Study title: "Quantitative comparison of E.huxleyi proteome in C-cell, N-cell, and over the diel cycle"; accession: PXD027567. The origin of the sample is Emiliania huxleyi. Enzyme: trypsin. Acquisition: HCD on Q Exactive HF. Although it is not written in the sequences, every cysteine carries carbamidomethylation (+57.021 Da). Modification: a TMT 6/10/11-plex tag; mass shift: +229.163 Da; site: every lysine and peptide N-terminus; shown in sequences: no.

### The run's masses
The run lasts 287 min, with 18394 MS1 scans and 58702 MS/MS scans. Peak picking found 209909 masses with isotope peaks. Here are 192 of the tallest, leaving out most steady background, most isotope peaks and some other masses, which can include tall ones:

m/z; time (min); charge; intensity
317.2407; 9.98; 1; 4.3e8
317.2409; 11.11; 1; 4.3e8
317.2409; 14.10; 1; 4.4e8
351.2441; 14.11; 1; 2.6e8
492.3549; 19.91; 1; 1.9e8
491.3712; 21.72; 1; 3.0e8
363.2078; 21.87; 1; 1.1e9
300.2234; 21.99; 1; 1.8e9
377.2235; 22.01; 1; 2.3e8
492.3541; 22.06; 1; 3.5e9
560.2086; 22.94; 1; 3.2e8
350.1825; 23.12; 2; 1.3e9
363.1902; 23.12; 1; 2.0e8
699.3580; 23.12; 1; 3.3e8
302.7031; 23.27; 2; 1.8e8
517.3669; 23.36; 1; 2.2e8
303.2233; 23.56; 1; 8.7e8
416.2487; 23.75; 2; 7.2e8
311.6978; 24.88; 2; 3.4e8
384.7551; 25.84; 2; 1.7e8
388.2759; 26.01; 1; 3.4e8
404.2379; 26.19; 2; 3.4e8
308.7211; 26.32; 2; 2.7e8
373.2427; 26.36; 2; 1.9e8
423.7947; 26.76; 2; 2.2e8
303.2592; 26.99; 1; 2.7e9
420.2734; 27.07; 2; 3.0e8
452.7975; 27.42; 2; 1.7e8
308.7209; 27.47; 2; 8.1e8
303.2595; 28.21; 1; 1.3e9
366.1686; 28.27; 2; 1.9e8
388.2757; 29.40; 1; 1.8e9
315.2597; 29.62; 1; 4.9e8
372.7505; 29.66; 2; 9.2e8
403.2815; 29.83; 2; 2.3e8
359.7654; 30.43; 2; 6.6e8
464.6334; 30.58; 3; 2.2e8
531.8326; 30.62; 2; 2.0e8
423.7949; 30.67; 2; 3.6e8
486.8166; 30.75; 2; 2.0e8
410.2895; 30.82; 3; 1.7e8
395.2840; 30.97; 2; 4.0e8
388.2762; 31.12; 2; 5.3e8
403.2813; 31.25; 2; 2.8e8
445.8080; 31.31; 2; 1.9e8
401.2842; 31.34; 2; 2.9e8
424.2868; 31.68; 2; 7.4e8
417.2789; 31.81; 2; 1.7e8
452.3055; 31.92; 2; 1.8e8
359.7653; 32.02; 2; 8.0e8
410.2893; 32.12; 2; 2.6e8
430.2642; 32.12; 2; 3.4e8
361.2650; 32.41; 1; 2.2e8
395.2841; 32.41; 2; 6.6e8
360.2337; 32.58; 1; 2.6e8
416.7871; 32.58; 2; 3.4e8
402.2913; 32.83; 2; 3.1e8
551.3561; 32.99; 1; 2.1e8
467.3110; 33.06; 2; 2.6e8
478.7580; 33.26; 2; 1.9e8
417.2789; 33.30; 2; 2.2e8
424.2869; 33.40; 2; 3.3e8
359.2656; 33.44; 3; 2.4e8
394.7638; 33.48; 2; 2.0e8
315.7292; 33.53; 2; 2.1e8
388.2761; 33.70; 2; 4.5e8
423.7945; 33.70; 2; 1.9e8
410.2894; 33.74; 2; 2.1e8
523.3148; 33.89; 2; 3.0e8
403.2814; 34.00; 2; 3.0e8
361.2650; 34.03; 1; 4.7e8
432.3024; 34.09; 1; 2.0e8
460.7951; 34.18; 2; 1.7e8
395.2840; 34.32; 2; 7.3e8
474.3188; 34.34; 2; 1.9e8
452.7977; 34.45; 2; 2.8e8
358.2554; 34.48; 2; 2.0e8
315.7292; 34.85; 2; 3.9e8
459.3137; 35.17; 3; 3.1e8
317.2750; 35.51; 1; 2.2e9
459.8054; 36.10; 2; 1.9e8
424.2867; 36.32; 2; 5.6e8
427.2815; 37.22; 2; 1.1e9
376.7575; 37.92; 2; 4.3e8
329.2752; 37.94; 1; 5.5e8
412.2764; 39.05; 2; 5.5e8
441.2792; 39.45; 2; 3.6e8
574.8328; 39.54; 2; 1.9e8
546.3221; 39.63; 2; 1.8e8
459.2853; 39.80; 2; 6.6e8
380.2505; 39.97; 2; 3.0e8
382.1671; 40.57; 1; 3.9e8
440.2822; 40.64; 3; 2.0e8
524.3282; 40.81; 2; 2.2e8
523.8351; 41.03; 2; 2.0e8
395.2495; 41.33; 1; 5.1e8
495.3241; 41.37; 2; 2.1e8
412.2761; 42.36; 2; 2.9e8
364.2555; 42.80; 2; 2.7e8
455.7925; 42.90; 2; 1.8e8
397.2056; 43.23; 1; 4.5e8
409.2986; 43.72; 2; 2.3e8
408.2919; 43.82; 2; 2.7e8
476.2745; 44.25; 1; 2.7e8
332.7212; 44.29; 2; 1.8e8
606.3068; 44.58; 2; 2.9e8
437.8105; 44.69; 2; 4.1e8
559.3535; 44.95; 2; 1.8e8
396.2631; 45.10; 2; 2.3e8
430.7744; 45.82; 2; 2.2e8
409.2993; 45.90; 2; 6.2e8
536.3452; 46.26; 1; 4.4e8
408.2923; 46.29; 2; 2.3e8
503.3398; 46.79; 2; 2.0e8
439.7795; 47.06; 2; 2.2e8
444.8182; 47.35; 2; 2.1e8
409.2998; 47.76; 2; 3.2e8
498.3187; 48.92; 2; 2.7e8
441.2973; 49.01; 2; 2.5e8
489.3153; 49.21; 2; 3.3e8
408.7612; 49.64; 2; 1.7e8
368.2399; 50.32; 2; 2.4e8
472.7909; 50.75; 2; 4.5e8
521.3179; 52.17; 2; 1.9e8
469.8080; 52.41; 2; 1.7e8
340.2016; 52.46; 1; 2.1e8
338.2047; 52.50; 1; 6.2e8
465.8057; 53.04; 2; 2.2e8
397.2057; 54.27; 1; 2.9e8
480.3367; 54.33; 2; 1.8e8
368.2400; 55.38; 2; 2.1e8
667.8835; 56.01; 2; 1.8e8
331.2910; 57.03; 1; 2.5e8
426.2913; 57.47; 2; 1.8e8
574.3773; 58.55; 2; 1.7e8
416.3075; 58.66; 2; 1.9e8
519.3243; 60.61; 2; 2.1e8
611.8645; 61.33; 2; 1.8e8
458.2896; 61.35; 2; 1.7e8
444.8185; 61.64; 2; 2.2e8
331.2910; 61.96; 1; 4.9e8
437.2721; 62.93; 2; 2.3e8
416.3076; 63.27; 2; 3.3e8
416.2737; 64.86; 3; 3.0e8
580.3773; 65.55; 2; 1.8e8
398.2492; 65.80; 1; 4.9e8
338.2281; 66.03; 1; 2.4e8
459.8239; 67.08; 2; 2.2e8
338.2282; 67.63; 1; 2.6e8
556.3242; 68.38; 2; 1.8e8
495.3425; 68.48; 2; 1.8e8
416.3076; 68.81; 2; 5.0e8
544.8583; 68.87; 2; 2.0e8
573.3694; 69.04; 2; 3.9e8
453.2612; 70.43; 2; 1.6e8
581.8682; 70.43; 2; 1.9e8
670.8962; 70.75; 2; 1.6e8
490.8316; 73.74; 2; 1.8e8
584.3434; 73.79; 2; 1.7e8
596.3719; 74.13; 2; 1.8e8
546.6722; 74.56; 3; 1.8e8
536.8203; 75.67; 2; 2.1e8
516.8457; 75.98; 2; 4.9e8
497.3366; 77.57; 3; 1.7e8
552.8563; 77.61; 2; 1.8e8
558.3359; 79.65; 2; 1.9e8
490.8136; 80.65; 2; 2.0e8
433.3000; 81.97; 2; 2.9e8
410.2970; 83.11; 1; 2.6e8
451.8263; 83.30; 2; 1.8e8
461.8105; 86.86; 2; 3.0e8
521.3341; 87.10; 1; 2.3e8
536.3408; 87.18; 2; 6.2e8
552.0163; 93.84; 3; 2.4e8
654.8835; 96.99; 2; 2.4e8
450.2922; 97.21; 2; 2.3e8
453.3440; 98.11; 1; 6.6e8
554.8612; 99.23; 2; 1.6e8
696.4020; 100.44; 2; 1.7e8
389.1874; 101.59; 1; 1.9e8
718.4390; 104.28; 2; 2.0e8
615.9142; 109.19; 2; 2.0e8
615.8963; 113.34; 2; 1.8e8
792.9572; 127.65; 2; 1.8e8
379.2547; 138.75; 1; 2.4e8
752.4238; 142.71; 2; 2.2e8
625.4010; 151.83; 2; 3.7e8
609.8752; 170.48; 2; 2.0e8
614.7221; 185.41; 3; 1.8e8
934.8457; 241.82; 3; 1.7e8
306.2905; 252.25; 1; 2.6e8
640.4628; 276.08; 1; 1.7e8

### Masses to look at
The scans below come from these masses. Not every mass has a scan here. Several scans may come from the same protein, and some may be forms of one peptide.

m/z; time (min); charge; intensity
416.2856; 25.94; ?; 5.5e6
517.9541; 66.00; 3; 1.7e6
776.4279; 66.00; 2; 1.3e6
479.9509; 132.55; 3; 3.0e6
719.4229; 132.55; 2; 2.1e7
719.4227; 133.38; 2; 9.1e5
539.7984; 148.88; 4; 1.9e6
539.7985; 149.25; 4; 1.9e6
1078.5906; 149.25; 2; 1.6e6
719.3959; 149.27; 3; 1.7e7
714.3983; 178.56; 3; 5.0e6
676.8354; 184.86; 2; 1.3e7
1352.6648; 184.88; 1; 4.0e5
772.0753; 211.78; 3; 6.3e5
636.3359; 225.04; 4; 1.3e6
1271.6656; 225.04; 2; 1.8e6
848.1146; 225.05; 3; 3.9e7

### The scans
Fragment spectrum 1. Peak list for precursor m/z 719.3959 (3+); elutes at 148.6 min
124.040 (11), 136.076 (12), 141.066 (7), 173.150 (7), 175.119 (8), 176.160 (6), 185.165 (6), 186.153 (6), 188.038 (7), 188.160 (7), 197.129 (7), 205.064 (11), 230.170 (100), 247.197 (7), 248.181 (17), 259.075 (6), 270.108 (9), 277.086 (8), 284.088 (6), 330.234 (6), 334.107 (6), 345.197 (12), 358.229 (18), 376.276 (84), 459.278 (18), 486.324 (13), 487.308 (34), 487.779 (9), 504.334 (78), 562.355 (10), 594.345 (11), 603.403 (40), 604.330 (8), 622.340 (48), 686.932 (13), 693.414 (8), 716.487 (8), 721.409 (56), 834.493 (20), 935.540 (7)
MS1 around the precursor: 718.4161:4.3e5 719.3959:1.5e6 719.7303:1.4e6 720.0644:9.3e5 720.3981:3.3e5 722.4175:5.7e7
Hits:
1. QTYVLTGM(ox)EGDLVQK - very strong, 99%
From: Oxygen-evolving enhancer protein 1 of photosystem II (PSBO_2, R1D369)
What each peak is:
y1 +K	376.276
y2 +Q	504.334
y3 +V	603.403
y4 +L	716.487
b1 +Q	358.229
b2 +T	459.278
b3 +Y	622.340
b4 +V	721.409
b5 +L	834.493
b6 +T	935.540
y2-H2O	486.324
y2-NH3	487.308
b3-H2O	604.330
a1	330.234
a3	594.345
a4	693.414
internal GM(ox)	205.064
internal M(ox)E-H2O	259.075
internal M(ox)E	277.086
internal GM(ox)E	334.107
Imm-Y	136.076
whole tag	230.170

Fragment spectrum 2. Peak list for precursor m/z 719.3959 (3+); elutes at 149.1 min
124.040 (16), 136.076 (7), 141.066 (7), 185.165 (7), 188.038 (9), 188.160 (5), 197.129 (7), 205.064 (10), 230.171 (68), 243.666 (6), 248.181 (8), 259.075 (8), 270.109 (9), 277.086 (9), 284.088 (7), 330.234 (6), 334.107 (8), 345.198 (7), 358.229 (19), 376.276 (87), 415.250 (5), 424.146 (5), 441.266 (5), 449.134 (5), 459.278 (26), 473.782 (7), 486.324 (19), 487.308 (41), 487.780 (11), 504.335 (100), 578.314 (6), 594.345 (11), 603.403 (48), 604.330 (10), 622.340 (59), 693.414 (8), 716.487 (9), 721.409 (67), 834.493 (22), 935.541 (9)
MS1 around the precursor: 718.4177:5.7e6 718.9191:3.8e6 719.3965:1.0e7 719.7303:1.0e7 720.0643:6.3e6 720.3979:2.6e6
The same precursor as scan 1. The peaks in common include scan 1's b3, b4, b5, b6, y1, y2, y3 and y4.
Hits:
1. QTYVLTGM(ox)EGDLVQK - very strong, 99%
From: Oxygen-evolving enhancer protein 1 of photosystem II (PSBO_2, R1D369)
What each peak is:
y1 +K	376.276
y2 +Q	504.335
y3 +V	603.403
y4 +L	716.487
b1 +Q	358.229
b2 +T	459.278
b3 +Y	622.340
b4 +V	721.409
b5 +L	834.493
b6 +T	935.541
y2-H2O	486.324
y2-NH3	487.308
b2-H2O	441.266
b3-H2O	604.330
a1	330.234
a3	594.345
a4	693.414
internal GM(ox)	205.064
internal M(ox)E-H2O	259.075
internal M(ox)E	277.086
internal GM(ox)E	334.107
internal M(ox)EGD	449.134
Imm-Y	136.076
whole tag	230.171

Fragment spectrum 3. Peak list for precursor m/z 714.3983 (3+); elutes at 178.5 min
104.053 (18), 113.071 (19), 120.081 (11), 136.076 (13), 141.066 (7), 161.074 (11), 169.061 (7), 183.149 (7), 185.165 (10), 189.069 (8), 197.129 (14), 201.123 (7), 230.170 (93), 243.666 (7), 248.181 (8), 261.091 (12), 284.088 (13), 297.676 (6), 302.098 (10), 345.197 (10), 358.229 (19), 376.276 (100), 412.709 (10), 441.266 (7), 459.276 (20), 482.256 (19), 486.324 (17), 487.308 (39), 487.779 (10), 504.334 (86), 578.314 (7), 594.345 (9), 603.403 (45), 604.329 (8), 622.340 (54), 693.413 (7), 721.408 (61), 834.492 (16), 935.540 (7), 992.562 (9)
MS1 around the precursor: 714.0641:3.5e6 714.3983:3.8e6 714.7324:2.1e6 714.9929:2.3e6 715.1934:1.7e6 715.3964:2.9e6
Hits:
1. QTYVLTGMEGDLVQK isolated at M+1 - very strong, 99%
From: Oxygen-evolving enhancer protein 1 of photosystem II (PSBO_2, R1D369)
What each peak is:
y1 +K	376.276
y2 +Q	504.334
y3 +V	603.403
b1 +Q	358.229
b2 +T	459.276
b3 +Y	622.340
b4 +V	721.408
b5 +L	834.492
b6 +T	935.540
b7 +G	992.562
y2-H2O	486.324
y2-NH3	487.308
b2-H2O	441.266
b3-H2O	604.329
a3	594.345
a4	693.413
internal GM-CO	161.074
internal GM	189.069
internal ME	261.091
internal EGD-H2O	284.088
internal EGD	302.098
Imm-M	104.053
Imm-Y	136.076
whole tag	230.170

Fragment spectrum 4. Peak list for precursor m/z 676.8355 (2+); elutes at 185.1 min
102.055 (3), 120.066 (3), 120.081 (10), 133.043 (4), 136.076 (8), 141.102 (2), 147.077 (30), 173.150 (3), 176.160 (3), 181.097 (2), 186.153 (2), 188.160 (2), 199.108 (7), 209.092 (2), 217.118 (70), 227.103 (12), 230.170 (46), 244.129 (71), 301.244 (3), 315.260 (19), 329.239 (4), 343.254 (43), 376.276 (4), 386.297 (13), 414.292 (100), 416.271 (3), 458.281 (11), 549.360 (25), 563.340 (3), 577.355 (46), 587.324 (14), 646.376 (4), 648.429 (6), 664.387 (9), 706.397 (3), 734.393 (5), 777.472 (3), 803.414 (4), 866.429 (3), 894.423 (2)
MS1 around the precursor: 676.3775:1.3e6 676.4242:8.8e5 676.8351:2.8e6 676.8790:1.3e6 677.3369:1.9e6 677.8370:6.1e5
Hits:
1. IDEFCLEPT - very strong, 99%
From: Oxygen-evolving enhancer protein 1 of photosystem II (PSBO_2, R1D369)
What each peak is:
y1 +T	120.066
y2 +P	217.118
b1 +I	343.254
b2 +D	458.281
b3 +E	587.324
b4 +F	734.393
b5 +C	894.423
y1-H2O	102.055
y2-H2O	199.108
a1	315.260
a4	706.397
a5	866.429
Imm-F	120.081
Imm-C(cam)	133.043
whole tag	230.170

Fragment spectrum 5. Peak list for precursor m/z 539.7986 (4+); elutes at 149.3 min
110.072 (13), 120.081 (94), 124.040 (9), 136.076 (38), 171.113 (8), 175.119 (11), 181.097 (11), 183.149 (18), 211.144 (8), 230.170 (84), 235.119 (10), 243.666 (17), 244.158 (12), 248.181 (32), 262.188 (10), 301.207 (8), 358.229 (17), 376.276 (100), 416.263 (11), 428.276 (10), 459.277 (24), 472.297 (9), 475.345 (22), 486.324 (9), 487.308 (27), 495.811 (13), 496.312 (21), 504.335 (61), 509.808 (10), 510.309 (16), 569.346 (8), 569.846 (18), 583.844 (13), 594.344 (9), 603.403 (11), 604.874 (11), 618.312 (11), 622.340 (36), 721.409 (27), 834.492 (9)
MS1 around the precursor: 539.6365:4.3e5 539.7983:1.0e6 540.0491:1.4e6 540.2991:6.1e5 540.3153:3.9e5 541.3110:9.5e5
Same neutral mass as scan 1, in a different charge state. The peaks in common include that scan's b1, b2, b3, b4, b5, y1, y2 and y3.
Hits:
1. QTYVLTGM(ox)EGDLVQK - very strong, 99%
From: Oxygen-evolving enhancer protein 1 of photosystem II (PSBO_2, R1D369)
What each peak is:
y1 +K	376.276
y2 +Q	504.335
y3 +V	603.403
y5^2 +DL	416.263
b1 +Q	358.229
b2 +T	459.277
b3 +Y	622.340
b4 +V	721.409
b5 +L	834.492
y2-H2O	486.324
y2-NH3	487.308
y2-NH3^2	244.158
a3	594.344
Imm-Y	136.076
whole tag	230.170

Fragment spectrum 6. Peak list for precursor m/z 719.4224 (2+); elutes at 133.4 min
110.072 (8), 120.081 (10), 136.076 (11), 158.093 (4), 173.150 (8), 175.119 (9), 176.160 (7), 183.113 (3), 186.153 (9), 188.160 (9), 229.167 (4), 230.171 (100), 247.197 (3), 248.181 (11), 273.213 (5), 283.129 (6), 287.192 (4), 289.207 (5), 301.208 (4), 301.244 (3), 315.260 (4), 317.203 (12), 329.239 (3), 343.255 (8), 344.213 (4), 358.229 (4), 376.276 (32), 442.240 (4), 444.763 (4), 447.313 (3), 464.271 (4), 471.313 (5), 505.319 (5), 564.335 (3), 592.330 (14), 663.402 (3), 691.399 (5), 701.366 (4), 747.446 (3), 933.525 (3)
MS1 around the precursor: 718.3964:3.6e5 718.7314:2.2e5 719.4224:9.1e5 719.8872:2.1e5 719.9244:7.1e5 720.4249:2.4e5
Hits:
1. SFQVLEEK - very strong, 99%
From: Oxygen-evolving enhancer protein 1 of photosystem II (PSBO_2, R1D369)
What each peak is:
y1 +K	376.276
y2 +E	505.319
y4 +LE	747.446
b1 +S	317.203
b2 +F	464.271
b3 +Q	592.330
b4 +V	691.399
b6 +LE	933.525
a1	289.207
a3	564.335
a4	663.402
Imm-F	120.081
whole tag	230.171

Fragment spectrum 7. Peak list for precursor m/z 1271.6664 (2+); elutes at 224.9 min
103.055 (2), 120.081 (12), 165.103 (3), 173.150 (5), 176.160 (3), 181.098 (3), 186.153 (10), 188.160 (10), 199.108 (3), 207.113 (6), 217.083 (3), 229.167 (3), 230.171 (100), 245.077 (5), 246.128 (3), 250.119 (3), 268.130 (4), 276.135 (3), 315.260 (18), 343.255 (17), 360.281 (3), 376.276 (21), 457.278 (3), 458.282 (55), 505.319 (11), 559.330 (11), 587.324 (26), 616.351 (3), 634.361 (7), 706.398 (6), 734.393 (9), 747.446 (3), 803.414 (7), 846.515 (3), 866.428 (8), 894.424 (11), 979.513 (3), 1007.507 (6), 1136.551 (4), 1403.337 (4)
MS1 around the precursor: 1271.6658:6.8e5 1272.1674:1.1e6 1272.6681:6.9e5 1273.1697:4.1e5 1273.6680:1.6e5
Relative to scan 6, the neutral mass is about 1104.49 Da heavier. The peaks in common include that scan's y1, y2 and y4.
Hits:
1. IDEFCLEPTSFQVLEEK - very strong, 99%
From: Oxygen-evolving enhancer protein 1 of photosystem II (PSBO_2, R1D369)
What each peak is:
y1 +K	376.276
y2 +E	505.319
y3 +E	634.361
y4 +L	747.446
y5 +V	846.515
b1 +I	343.255
b2 +D	458.282
b3 +E	587.324
b4 +F	734.393
b5 +C	894.424
b6 +L	1007.507
b7 +E	1136.551
y3-H2O	616.351
a1	315.260
a3	559.330
a4	706.398
a5	866.428
a6	979.513
internal PT-H2O	181.098
internal PT	199.108
internal DE-CO	217.083
internal DE	245.077
internal FQ	276.135
Imm-F	120.081
whole tag	230.171

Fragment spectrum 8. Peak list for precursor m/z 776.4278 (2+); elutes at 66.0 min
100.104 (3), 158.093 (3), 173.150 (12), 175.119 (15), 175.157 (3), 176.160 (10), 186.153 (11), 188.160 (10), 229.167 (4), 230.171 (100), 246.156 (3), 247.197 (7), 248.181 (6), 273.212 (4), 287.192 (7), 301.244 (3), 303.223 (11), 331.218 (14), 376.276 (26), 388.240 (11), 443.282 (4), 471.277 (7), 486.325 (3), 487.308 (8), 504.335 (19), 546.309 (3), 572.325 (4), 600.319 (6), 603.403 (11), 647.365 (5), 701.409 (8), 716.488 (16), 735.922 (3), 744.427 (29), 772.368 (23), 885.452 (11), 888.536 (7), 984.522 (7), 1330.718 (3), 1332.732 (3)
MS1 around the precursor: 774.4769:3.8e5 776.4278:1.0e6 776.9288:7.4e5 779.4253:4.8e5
Against scan 5, this peptide measures about 604.32 Da lighter. Shared peaks include scan 5's y1, y2 and y3.
Hits:
1. TGM(ox)EGDLVQK - very strong, 99%
From: Oxygen-evolving enhancer protein 1 of photosystem II (PSBO_2, R1D369)
What each peak is:
y1 +K	376.276
y2 +Q	504.335
y3 +V	603.403
y4 +L	716.488
y6 +GD	888.536
b1 +T	331.218
b2 +G	388.240
y2-H2O	486.325
y2-NH3	487.308
b3-CH4SO	471.277
b4-CH4SO	600.319
b6-CH4SO	772.368
b7-CH4SO	885.452
b8-CH4SO	984.522
a1	303.223
p-CH4SO^2	744.427
whole tag	230.171

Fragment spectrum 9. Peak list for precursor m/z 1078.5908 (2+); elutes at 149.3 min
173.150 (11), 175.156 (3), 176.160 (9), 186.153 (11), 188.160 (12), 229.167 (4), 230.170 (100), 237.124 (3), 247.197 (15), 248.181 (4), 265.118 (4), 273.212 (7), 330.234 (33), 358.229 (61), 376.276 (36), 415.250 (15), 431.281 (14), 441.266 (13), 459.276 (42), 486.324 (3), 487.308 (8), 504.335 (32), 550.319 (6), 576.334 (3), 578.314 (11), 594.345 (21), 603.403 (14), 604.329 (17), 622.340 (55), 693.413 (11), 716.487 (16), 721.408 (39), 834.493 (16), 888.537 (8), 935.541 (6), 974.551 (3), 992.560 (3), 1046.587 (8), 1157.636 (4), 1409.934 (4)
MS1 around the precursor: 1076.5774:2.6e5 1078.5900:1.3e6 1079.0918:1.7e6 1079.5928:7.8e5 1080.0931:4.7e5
Same neutral mass as scan 1, in a different charge state. Shared peaks include that scan's b3, b4, b5, b6, y1, y2, y3 and y4.
Hits:
1. QTYVLTGM(ox)EGDLVQK - very strong, 99%
From: Oxygen-evolving enhancer protein 1 of photosystem II (PSBO_2, R1D369)
What each peak is:
y1 +K	376.276
y2 +Q	504.335
y3 +V	603.403
y4 +L	716.487
y6 +GD	888.537
b1 +Q	358.229
b2 +T	459.276
b3 +Y	622.340
b4 +V	721.408
b5 +L	834.493
b6 +T	935.541
b7 +G	992.560
y2-H2O	486.324
y2-NH3	487.308
y9-CH4SO	1157.636
b2-H2O	441.266
b3-H2O	604.329
b7-H2O	974.551
a1	330.234
a2	431.281
a3	594.345
a4	693.413
p-CH4SO^2	1046.587
internal TY-CO	237.124
internal TY	265.118
whole tag	230.170

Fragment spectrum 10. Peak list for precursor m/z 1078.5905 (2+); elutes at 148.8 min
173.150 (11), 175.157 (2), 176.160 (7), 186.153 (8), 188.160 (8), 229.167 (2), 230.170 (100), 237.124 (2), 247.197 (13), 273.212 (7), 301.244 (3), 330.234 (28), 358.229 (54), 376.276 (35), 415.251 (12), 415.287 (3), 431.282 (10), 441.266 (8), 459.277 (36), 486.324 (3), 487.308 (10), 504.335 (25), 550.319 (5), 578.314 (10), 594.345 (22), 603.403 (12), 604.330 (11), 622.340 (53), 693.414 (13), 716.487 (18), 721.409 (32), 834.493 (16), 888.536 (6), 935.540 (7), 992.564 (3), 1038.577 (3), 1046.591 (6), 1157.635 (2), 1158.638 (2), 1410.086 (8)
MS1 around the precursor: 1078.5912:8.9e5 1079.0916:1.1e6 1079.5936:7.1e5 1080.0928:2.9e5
Same neutral mass as scan 1, in a different charge state and at about the same time. Recurring here: that scan's b3, b4, b5, b6, y1, y2, y3 and y4.
Hits:
1. QTYVLTGM(ox)EGDLVQK - very strong, 99%
From: Oxygen-evolving enhancer protein 1 of photosystem II (PSBO_2, R1D369)
What each peak is:
y1 +K	376.276
y2 +Q	504.335
y3 +V	603.403
y4 +L	716.487
y6 +GD	888.536
b1 +Q	358.229
b2 +T	459.277
b3 +Y	622.340
b4 +V	721.409
b5 +L	834.493
b6 +T	935.540
b7 +G	992.564
y2-H2O	486.324
y2-NH3	487.308
y9-CH4SO	1157.635
b2-H2O	441.266
b3-H2O	604.330
a1	330.234
a2	431.282
a3	594.345
a4	693.414
p-CH4SO^2	1046.591
whole tag	230.170
y9-CH4SO 13C	1158.638

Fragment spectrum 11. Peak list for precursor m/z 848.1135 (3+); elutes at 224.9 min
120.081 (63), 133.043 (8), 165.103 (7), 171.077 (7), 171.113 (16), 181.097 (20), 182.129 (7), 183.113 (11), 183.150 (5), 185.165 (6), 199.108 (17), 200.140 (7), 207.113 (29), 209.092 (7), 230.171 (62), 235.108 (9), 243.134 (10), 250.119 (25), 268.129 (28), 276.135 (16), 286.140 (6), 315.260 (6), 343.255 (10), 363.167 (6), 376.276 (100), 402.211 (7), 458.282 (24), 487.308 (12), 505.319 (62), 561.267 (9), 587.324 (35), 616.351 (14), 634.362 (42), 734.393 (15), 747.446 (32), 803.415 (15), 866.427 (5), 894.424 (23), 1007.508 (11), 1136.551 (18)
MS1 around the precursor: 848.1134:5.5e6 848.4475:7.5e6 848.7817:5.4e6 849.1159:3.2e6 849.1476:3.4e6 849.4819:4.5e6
The same neutral mass as scan 7, in a different charge state and at about the same time. Shared peaks include that scan's b4, b5, b6, b7, y1, y2, y3 and y4.
Hits:
1. IDEFCLEPTSFQVLEEK - very strong, 99%
From: Oxygen-evolving enhancer protein 1 of photosystem II (PSBO_2, R1D369)
What each peak is:
y1 +K	376.276
y2 +E	505.319
y3 +E	634.362
y4 +L	747.446
b1 +I	343.255
b2 +D	458.282
b3 +E	587.324
b4 +F	734.393
b5 +C	894.424
b6 +L	1007.508
b7 +E	1136.551
y2-H2O	487.308
y3-H2O	616.351
a1	315.260
a5	866.427
internal PT-CO	171.113
internal PT-H2O	181.097
internal PT	199.108
internal SF-CO	207.113
internal SF	235.108
internal LE	243.134
internal PTS-H2O	268.129
internal FQ	276.135
internal PTS	286.140
internal SFQ	363.167
internal PTSFQ	561.267
Imm-F	120.081
Imm-C(cam)	133.043
whole tag	230.171

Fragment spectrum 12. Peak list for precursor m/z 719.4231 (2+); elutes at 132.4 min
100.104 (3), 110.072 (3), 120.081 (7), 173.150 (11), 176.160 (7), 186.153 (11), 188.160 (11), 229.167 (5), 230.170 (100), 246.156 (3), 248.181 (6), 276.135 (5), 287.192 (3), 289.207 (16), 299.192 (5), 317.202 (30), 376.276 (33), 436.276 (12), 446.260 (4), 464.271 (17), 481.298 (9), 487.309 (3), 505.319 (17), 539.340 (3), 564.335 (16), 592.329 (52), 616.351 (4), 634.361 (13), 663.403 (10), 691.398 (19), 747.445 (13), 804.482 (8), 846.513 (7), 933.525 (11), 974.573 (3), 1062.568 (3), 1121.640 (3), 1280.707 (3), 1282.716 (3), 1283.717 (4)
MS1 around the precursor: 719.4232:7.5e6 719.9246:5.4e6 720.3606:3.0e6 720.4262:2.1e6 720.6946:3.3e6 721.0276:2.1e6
The same precursor as scan 6. Recurring here: scan 6's b1, b2, b3, b4, b6, y1, y2 and y4.
Hits:
1. SFQVLEEK - very strong, 99%
From: Oxygen-evolving enhancer protein 1 of photosystem II (PSBO_2, R1D369)
What each peak is:
y1 +K	376.276
y2 +E	505.319
y3 +E	634.361
y4 +L	747.445
y5 +V	846.513
y6 +Q	974.573
y7 +F	1121.640
b1 +S	317.202
b2 +F	464.271
b3 +Q	592.329
b4 +V	691.398
b5 +L	804.482
b6 +E	933.525
b7 +E	1062.568
y2-H2O	487.309
y3-H2O	616.351
b2-H2O	446.260
a1	289.207
a2	436.276
a3	564.335
a4	663.403
internal FQ	276.135
Imm-F	120.081
whole tag	230.170

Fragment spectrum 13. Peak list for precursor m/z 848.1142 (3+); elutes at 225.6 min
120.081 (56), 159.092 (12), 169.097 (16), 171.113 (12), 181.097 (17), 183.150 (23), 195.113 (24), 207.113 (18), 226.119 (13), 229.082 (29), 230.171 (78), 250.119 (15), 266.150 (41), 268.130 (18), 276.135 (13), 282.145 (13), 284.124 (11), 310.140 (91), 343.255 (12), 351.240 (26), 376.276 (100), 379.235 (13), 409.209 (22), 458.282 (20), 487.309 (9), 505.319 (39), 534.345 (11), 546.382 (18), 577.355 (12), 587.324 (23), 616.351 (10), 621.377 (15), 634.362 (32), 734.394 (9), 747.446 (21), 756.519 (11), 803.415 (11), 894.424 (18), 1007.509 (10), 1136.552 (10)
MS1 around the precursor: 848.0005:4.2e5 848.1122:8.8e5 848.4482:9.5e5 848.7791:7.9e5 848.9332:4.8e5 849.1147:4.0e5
The same precursor as scan 11. The peaks in common include that scan's b4, b5, b6, b7, y1, y2, y3 and y4.
Hits:
1. IDEFCLEPTSFQVLEEK - very strong, 99%
From: Oxygen-evolving enhancer protein 1 of photosystem II (PSBO_2, R1D369)
What each peak is:
y1 +K	376.276
y2 +E	505.319
y3 +E	634.362
y4 +L	747.446
b1 +I	343.255
b2 +D	458.282
b3 +E	587.324
b4 +F	734.394
b5 +C	894.424
b6 +L	1007.509
b7 +E	1136.552
y2-H2O	487.309
y3-H2O	616.351
Imm-F	120.081
whole tag	230.171

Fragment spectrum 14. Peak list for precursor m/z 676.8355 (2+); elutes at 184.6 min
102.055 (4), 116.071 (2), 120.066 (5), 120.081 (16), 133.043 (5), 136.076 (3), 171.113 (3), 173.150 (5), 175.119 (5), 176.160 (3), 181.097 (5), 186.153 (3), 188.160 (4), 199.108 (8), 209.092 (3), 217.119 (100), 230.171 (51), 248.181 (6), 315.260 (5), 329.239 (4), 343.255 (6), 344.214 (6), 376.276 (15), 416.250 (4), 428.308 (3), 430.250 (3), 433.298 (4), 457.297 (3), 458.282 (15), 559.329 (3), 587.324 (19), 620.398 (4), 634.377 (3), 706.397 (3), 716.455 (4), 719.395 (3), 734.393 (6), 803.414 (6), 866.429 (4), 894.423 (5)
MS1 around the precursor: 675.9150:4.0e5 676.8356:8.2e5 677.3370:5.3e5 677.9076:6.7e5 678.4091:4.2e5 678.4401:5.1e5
The same precursor as scan 4. Shared peaks include scan 4's b1, b2, b3, b4, b5, y1 and y2.
Hits:
1. IDEFCLEPT - very strong, 99%
From: Oxygen-evolving enhancer protein 1 of photosystem II (PSBO_2, R1D369)
What each peak is:
y1 +T	120.066
y2 +P	217.119
b1 +I	343.255
b2 +D	458.282
b3 +E	587.324
b4 +F	734.393
b5 +C	894.423
y1-H2O	102.055
y2-H2O	199.108
a1	315.260
a3	559.329
a4	706.397
a5	866.429
Imm-F	120.081
Imm-C(cam)	133.043
whole tag	230.171

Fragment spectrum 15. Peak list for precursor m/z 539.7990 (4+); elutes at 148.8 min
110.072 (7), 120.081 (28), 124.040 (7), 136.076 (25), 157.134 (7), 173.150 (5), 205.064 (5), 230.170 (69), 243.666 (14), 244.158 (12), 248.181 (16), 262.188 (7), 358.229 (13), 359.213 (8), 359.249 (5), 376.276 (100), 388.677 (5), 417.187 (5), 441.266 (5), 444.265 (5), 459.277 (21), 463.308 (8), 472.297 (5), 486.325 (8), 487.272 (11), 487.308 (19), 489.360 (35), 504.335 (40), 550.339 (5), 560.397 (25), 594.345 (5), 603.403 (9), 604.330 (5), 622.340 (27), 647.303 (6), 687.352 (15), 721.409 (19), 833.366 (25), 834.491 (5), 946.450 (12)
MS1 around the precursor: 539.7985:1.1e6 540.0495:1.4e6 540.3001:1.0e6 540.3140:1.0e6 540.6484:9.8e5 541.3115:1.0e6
The same neutral mass as scan 9, in a different charge state. Shared peaks include scan 9's b1, b2, b3, b4, b5, y1, y2 and y3.
Hits:
1. QTYVLTGM(ox)EGDLVQK - very strong, 99%
From: Oxygen-evolving enhancer protein 1 of photosystem II (PSBO_2, R1D369)
What each peak is:
y1 +K	376.276
y2 +Q	504.335
y3 +V	603.403
b1 +Q	358.229
b2 +T	459.277
b3 +Y	622.340
b4 +V	721.409
b5 +L	834.491
y1-NH3	359.249
y2-H2O	486.325
y2-NH3	487.308
y2-NH3^2	244.158
b2-H2O	441.266
b3-H2O	604.330
a3	594.345
internal GM(ox)	205.064
Imm-Y	136.076
whole tag	230.170

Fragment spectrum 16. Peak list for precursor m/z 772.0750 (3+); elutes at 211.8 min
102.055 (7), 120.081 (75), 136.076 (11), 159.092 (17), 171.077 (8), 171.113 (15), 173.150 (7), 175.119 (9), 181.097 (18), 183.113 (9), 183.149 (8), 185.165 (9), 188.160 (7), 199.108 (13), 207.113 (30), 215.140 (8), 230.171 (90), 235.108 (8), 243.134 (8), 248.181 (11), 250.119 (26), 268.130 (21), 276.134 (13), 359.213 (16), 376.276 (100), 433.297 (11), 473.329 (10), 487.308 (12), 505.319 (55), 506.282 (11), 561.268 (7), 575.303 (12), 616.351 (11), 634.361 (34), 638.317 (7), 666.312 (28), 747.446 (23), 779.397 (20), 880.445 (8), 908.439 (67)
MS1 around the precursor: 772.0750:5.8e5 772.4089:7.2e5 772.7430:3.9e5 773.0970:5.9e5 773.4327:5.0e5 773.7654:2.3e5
Relative to scan 7, this peptide measures about 228.12 Da lighter. Shared peaks include scan 7's y1, y2, y3 and y4. Moved by the same mass: that scan's b3 to 359.213 (b1 here), b4 to 506.282 (b2 here), b5 to 666.312 (b3 here), b6 to 779.397 (b4 here), b7 to 908.439 (b5 here).
Hits:
1. EFCLEPTSFQVLEEK - very strong, 99%
From: Oxygen-evolving enhancer protein 1 of photosystem II (PSBO_2, R1D369)
What each peak is:
y1 +K	376.276
y2 +E	505.319
y3 +E	634.361
y4 +L	747.446
b1 +E	359.213
b2 +F	506.282
b3 +C	666.312
b4 +L	779.397
b5 +E	908.439
y2-H2O	487.308
y3-H2O	616.351
a3	638.317
a5	880.445
internal PT-CO	171.113
internal PT-H2O	181.097
internal PT	199.108
internal SF-CO	207.113
internal LE-CO	215.140
internal SF	235.108
internal LE	243.134
internal FQ	276.134
internal PTSFQ	561.268
Imm-E	102.055
Imm-F	120.081
whole tag	230.171

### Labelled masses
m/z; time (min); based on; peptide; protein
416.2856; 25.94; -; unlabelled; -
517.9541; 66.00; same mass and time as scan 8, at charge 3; TGM(ox)EGDLVQK; Oxygen-evolving enhancer protein 1 of photosystem II (R1D369)
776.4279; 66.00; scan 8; TGM(ox)EGDLVQK; Oxygen-evolving enhancer protein 1 of photosystem II (R1D369)
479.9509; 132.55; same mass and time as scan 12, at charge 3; SFQVLEEK; Oxygen-evolving enhancer protein 1 of photosystem II (R1D369)
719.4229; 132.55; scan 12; SFQVLEEK; Oxygen-evolving enhancer protein 1 of photosystem II (R1D369)
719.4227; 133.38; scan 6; SFQVLEEK; Oxygen-evolving enhancer protein 1 of photosystem II (R1D369)
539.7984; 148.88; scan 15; QTYVLTGM(ox)EGDLVQK; Oxygen-evolving enhancer protein 1 of photosystem II (R1D369)
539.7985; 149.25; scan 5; QTYVLTGM(ox)EGDLVQK; Oxygen-evolving enhancer protein 1 of photosystem II (R1D369)
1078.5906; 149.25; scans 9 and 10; QTYVLTGM(ox)EGDLVQK; Oxygen-evolving enhancer protein 1 of photosystem II (R1D369)
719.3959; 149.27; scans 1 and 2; QTYVLTGM(ox)EGDLVQK; Oxygen-evolving enhancer protein 1 of photosystem II (R1D369)
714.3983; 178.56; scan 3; QTYVLTGMEGDLVQK isolated at M+1; Oxygen-evolving enhancer protein 1 of photosystem II (R1D369)
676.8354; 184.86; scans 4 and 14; IDEFCLEPT; Oxygen-evolving enhancer protein 1 of photosystem II (R1D369)
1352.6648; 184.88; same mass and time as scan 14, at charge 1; IDEFCLEPT; Oxygen-evolving enhancer protein 1 of photosystem II (R1D369)
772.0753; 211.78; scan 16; EFCLEPTSFQVLEEK; Oxygen-evolving enhancer protein 1 of photosystem II (R1D369)
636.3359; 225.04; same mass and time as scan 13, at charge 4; IDEFCLEPTSFQVLEEK; Oxygen-evolving enhancer protein 1 of photosystem II (R1D369)
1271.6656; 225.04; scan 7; IDEFCLEPTSFQVLEEK; Oxygen-evolving enhancer protein 1 of photosystem II (R1D369)
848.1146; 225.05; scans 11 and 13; IDEFCLEPTSFQVLEEK; Oxygen-evolving enhancer protein 1 of photosystem II (R1D369)

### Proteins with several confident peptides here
- Scans 1, 2, 3, 4, 5, 6, 7, 8, 9, 10, 11, 12, 13, 14, 15 and 16: 6 peptides of Oxygen-evolving enhancer protein 1 of photosystem II (PSBO_2, R1D369). These scans cover residues 105-121 and 140-154 of its 314 residues.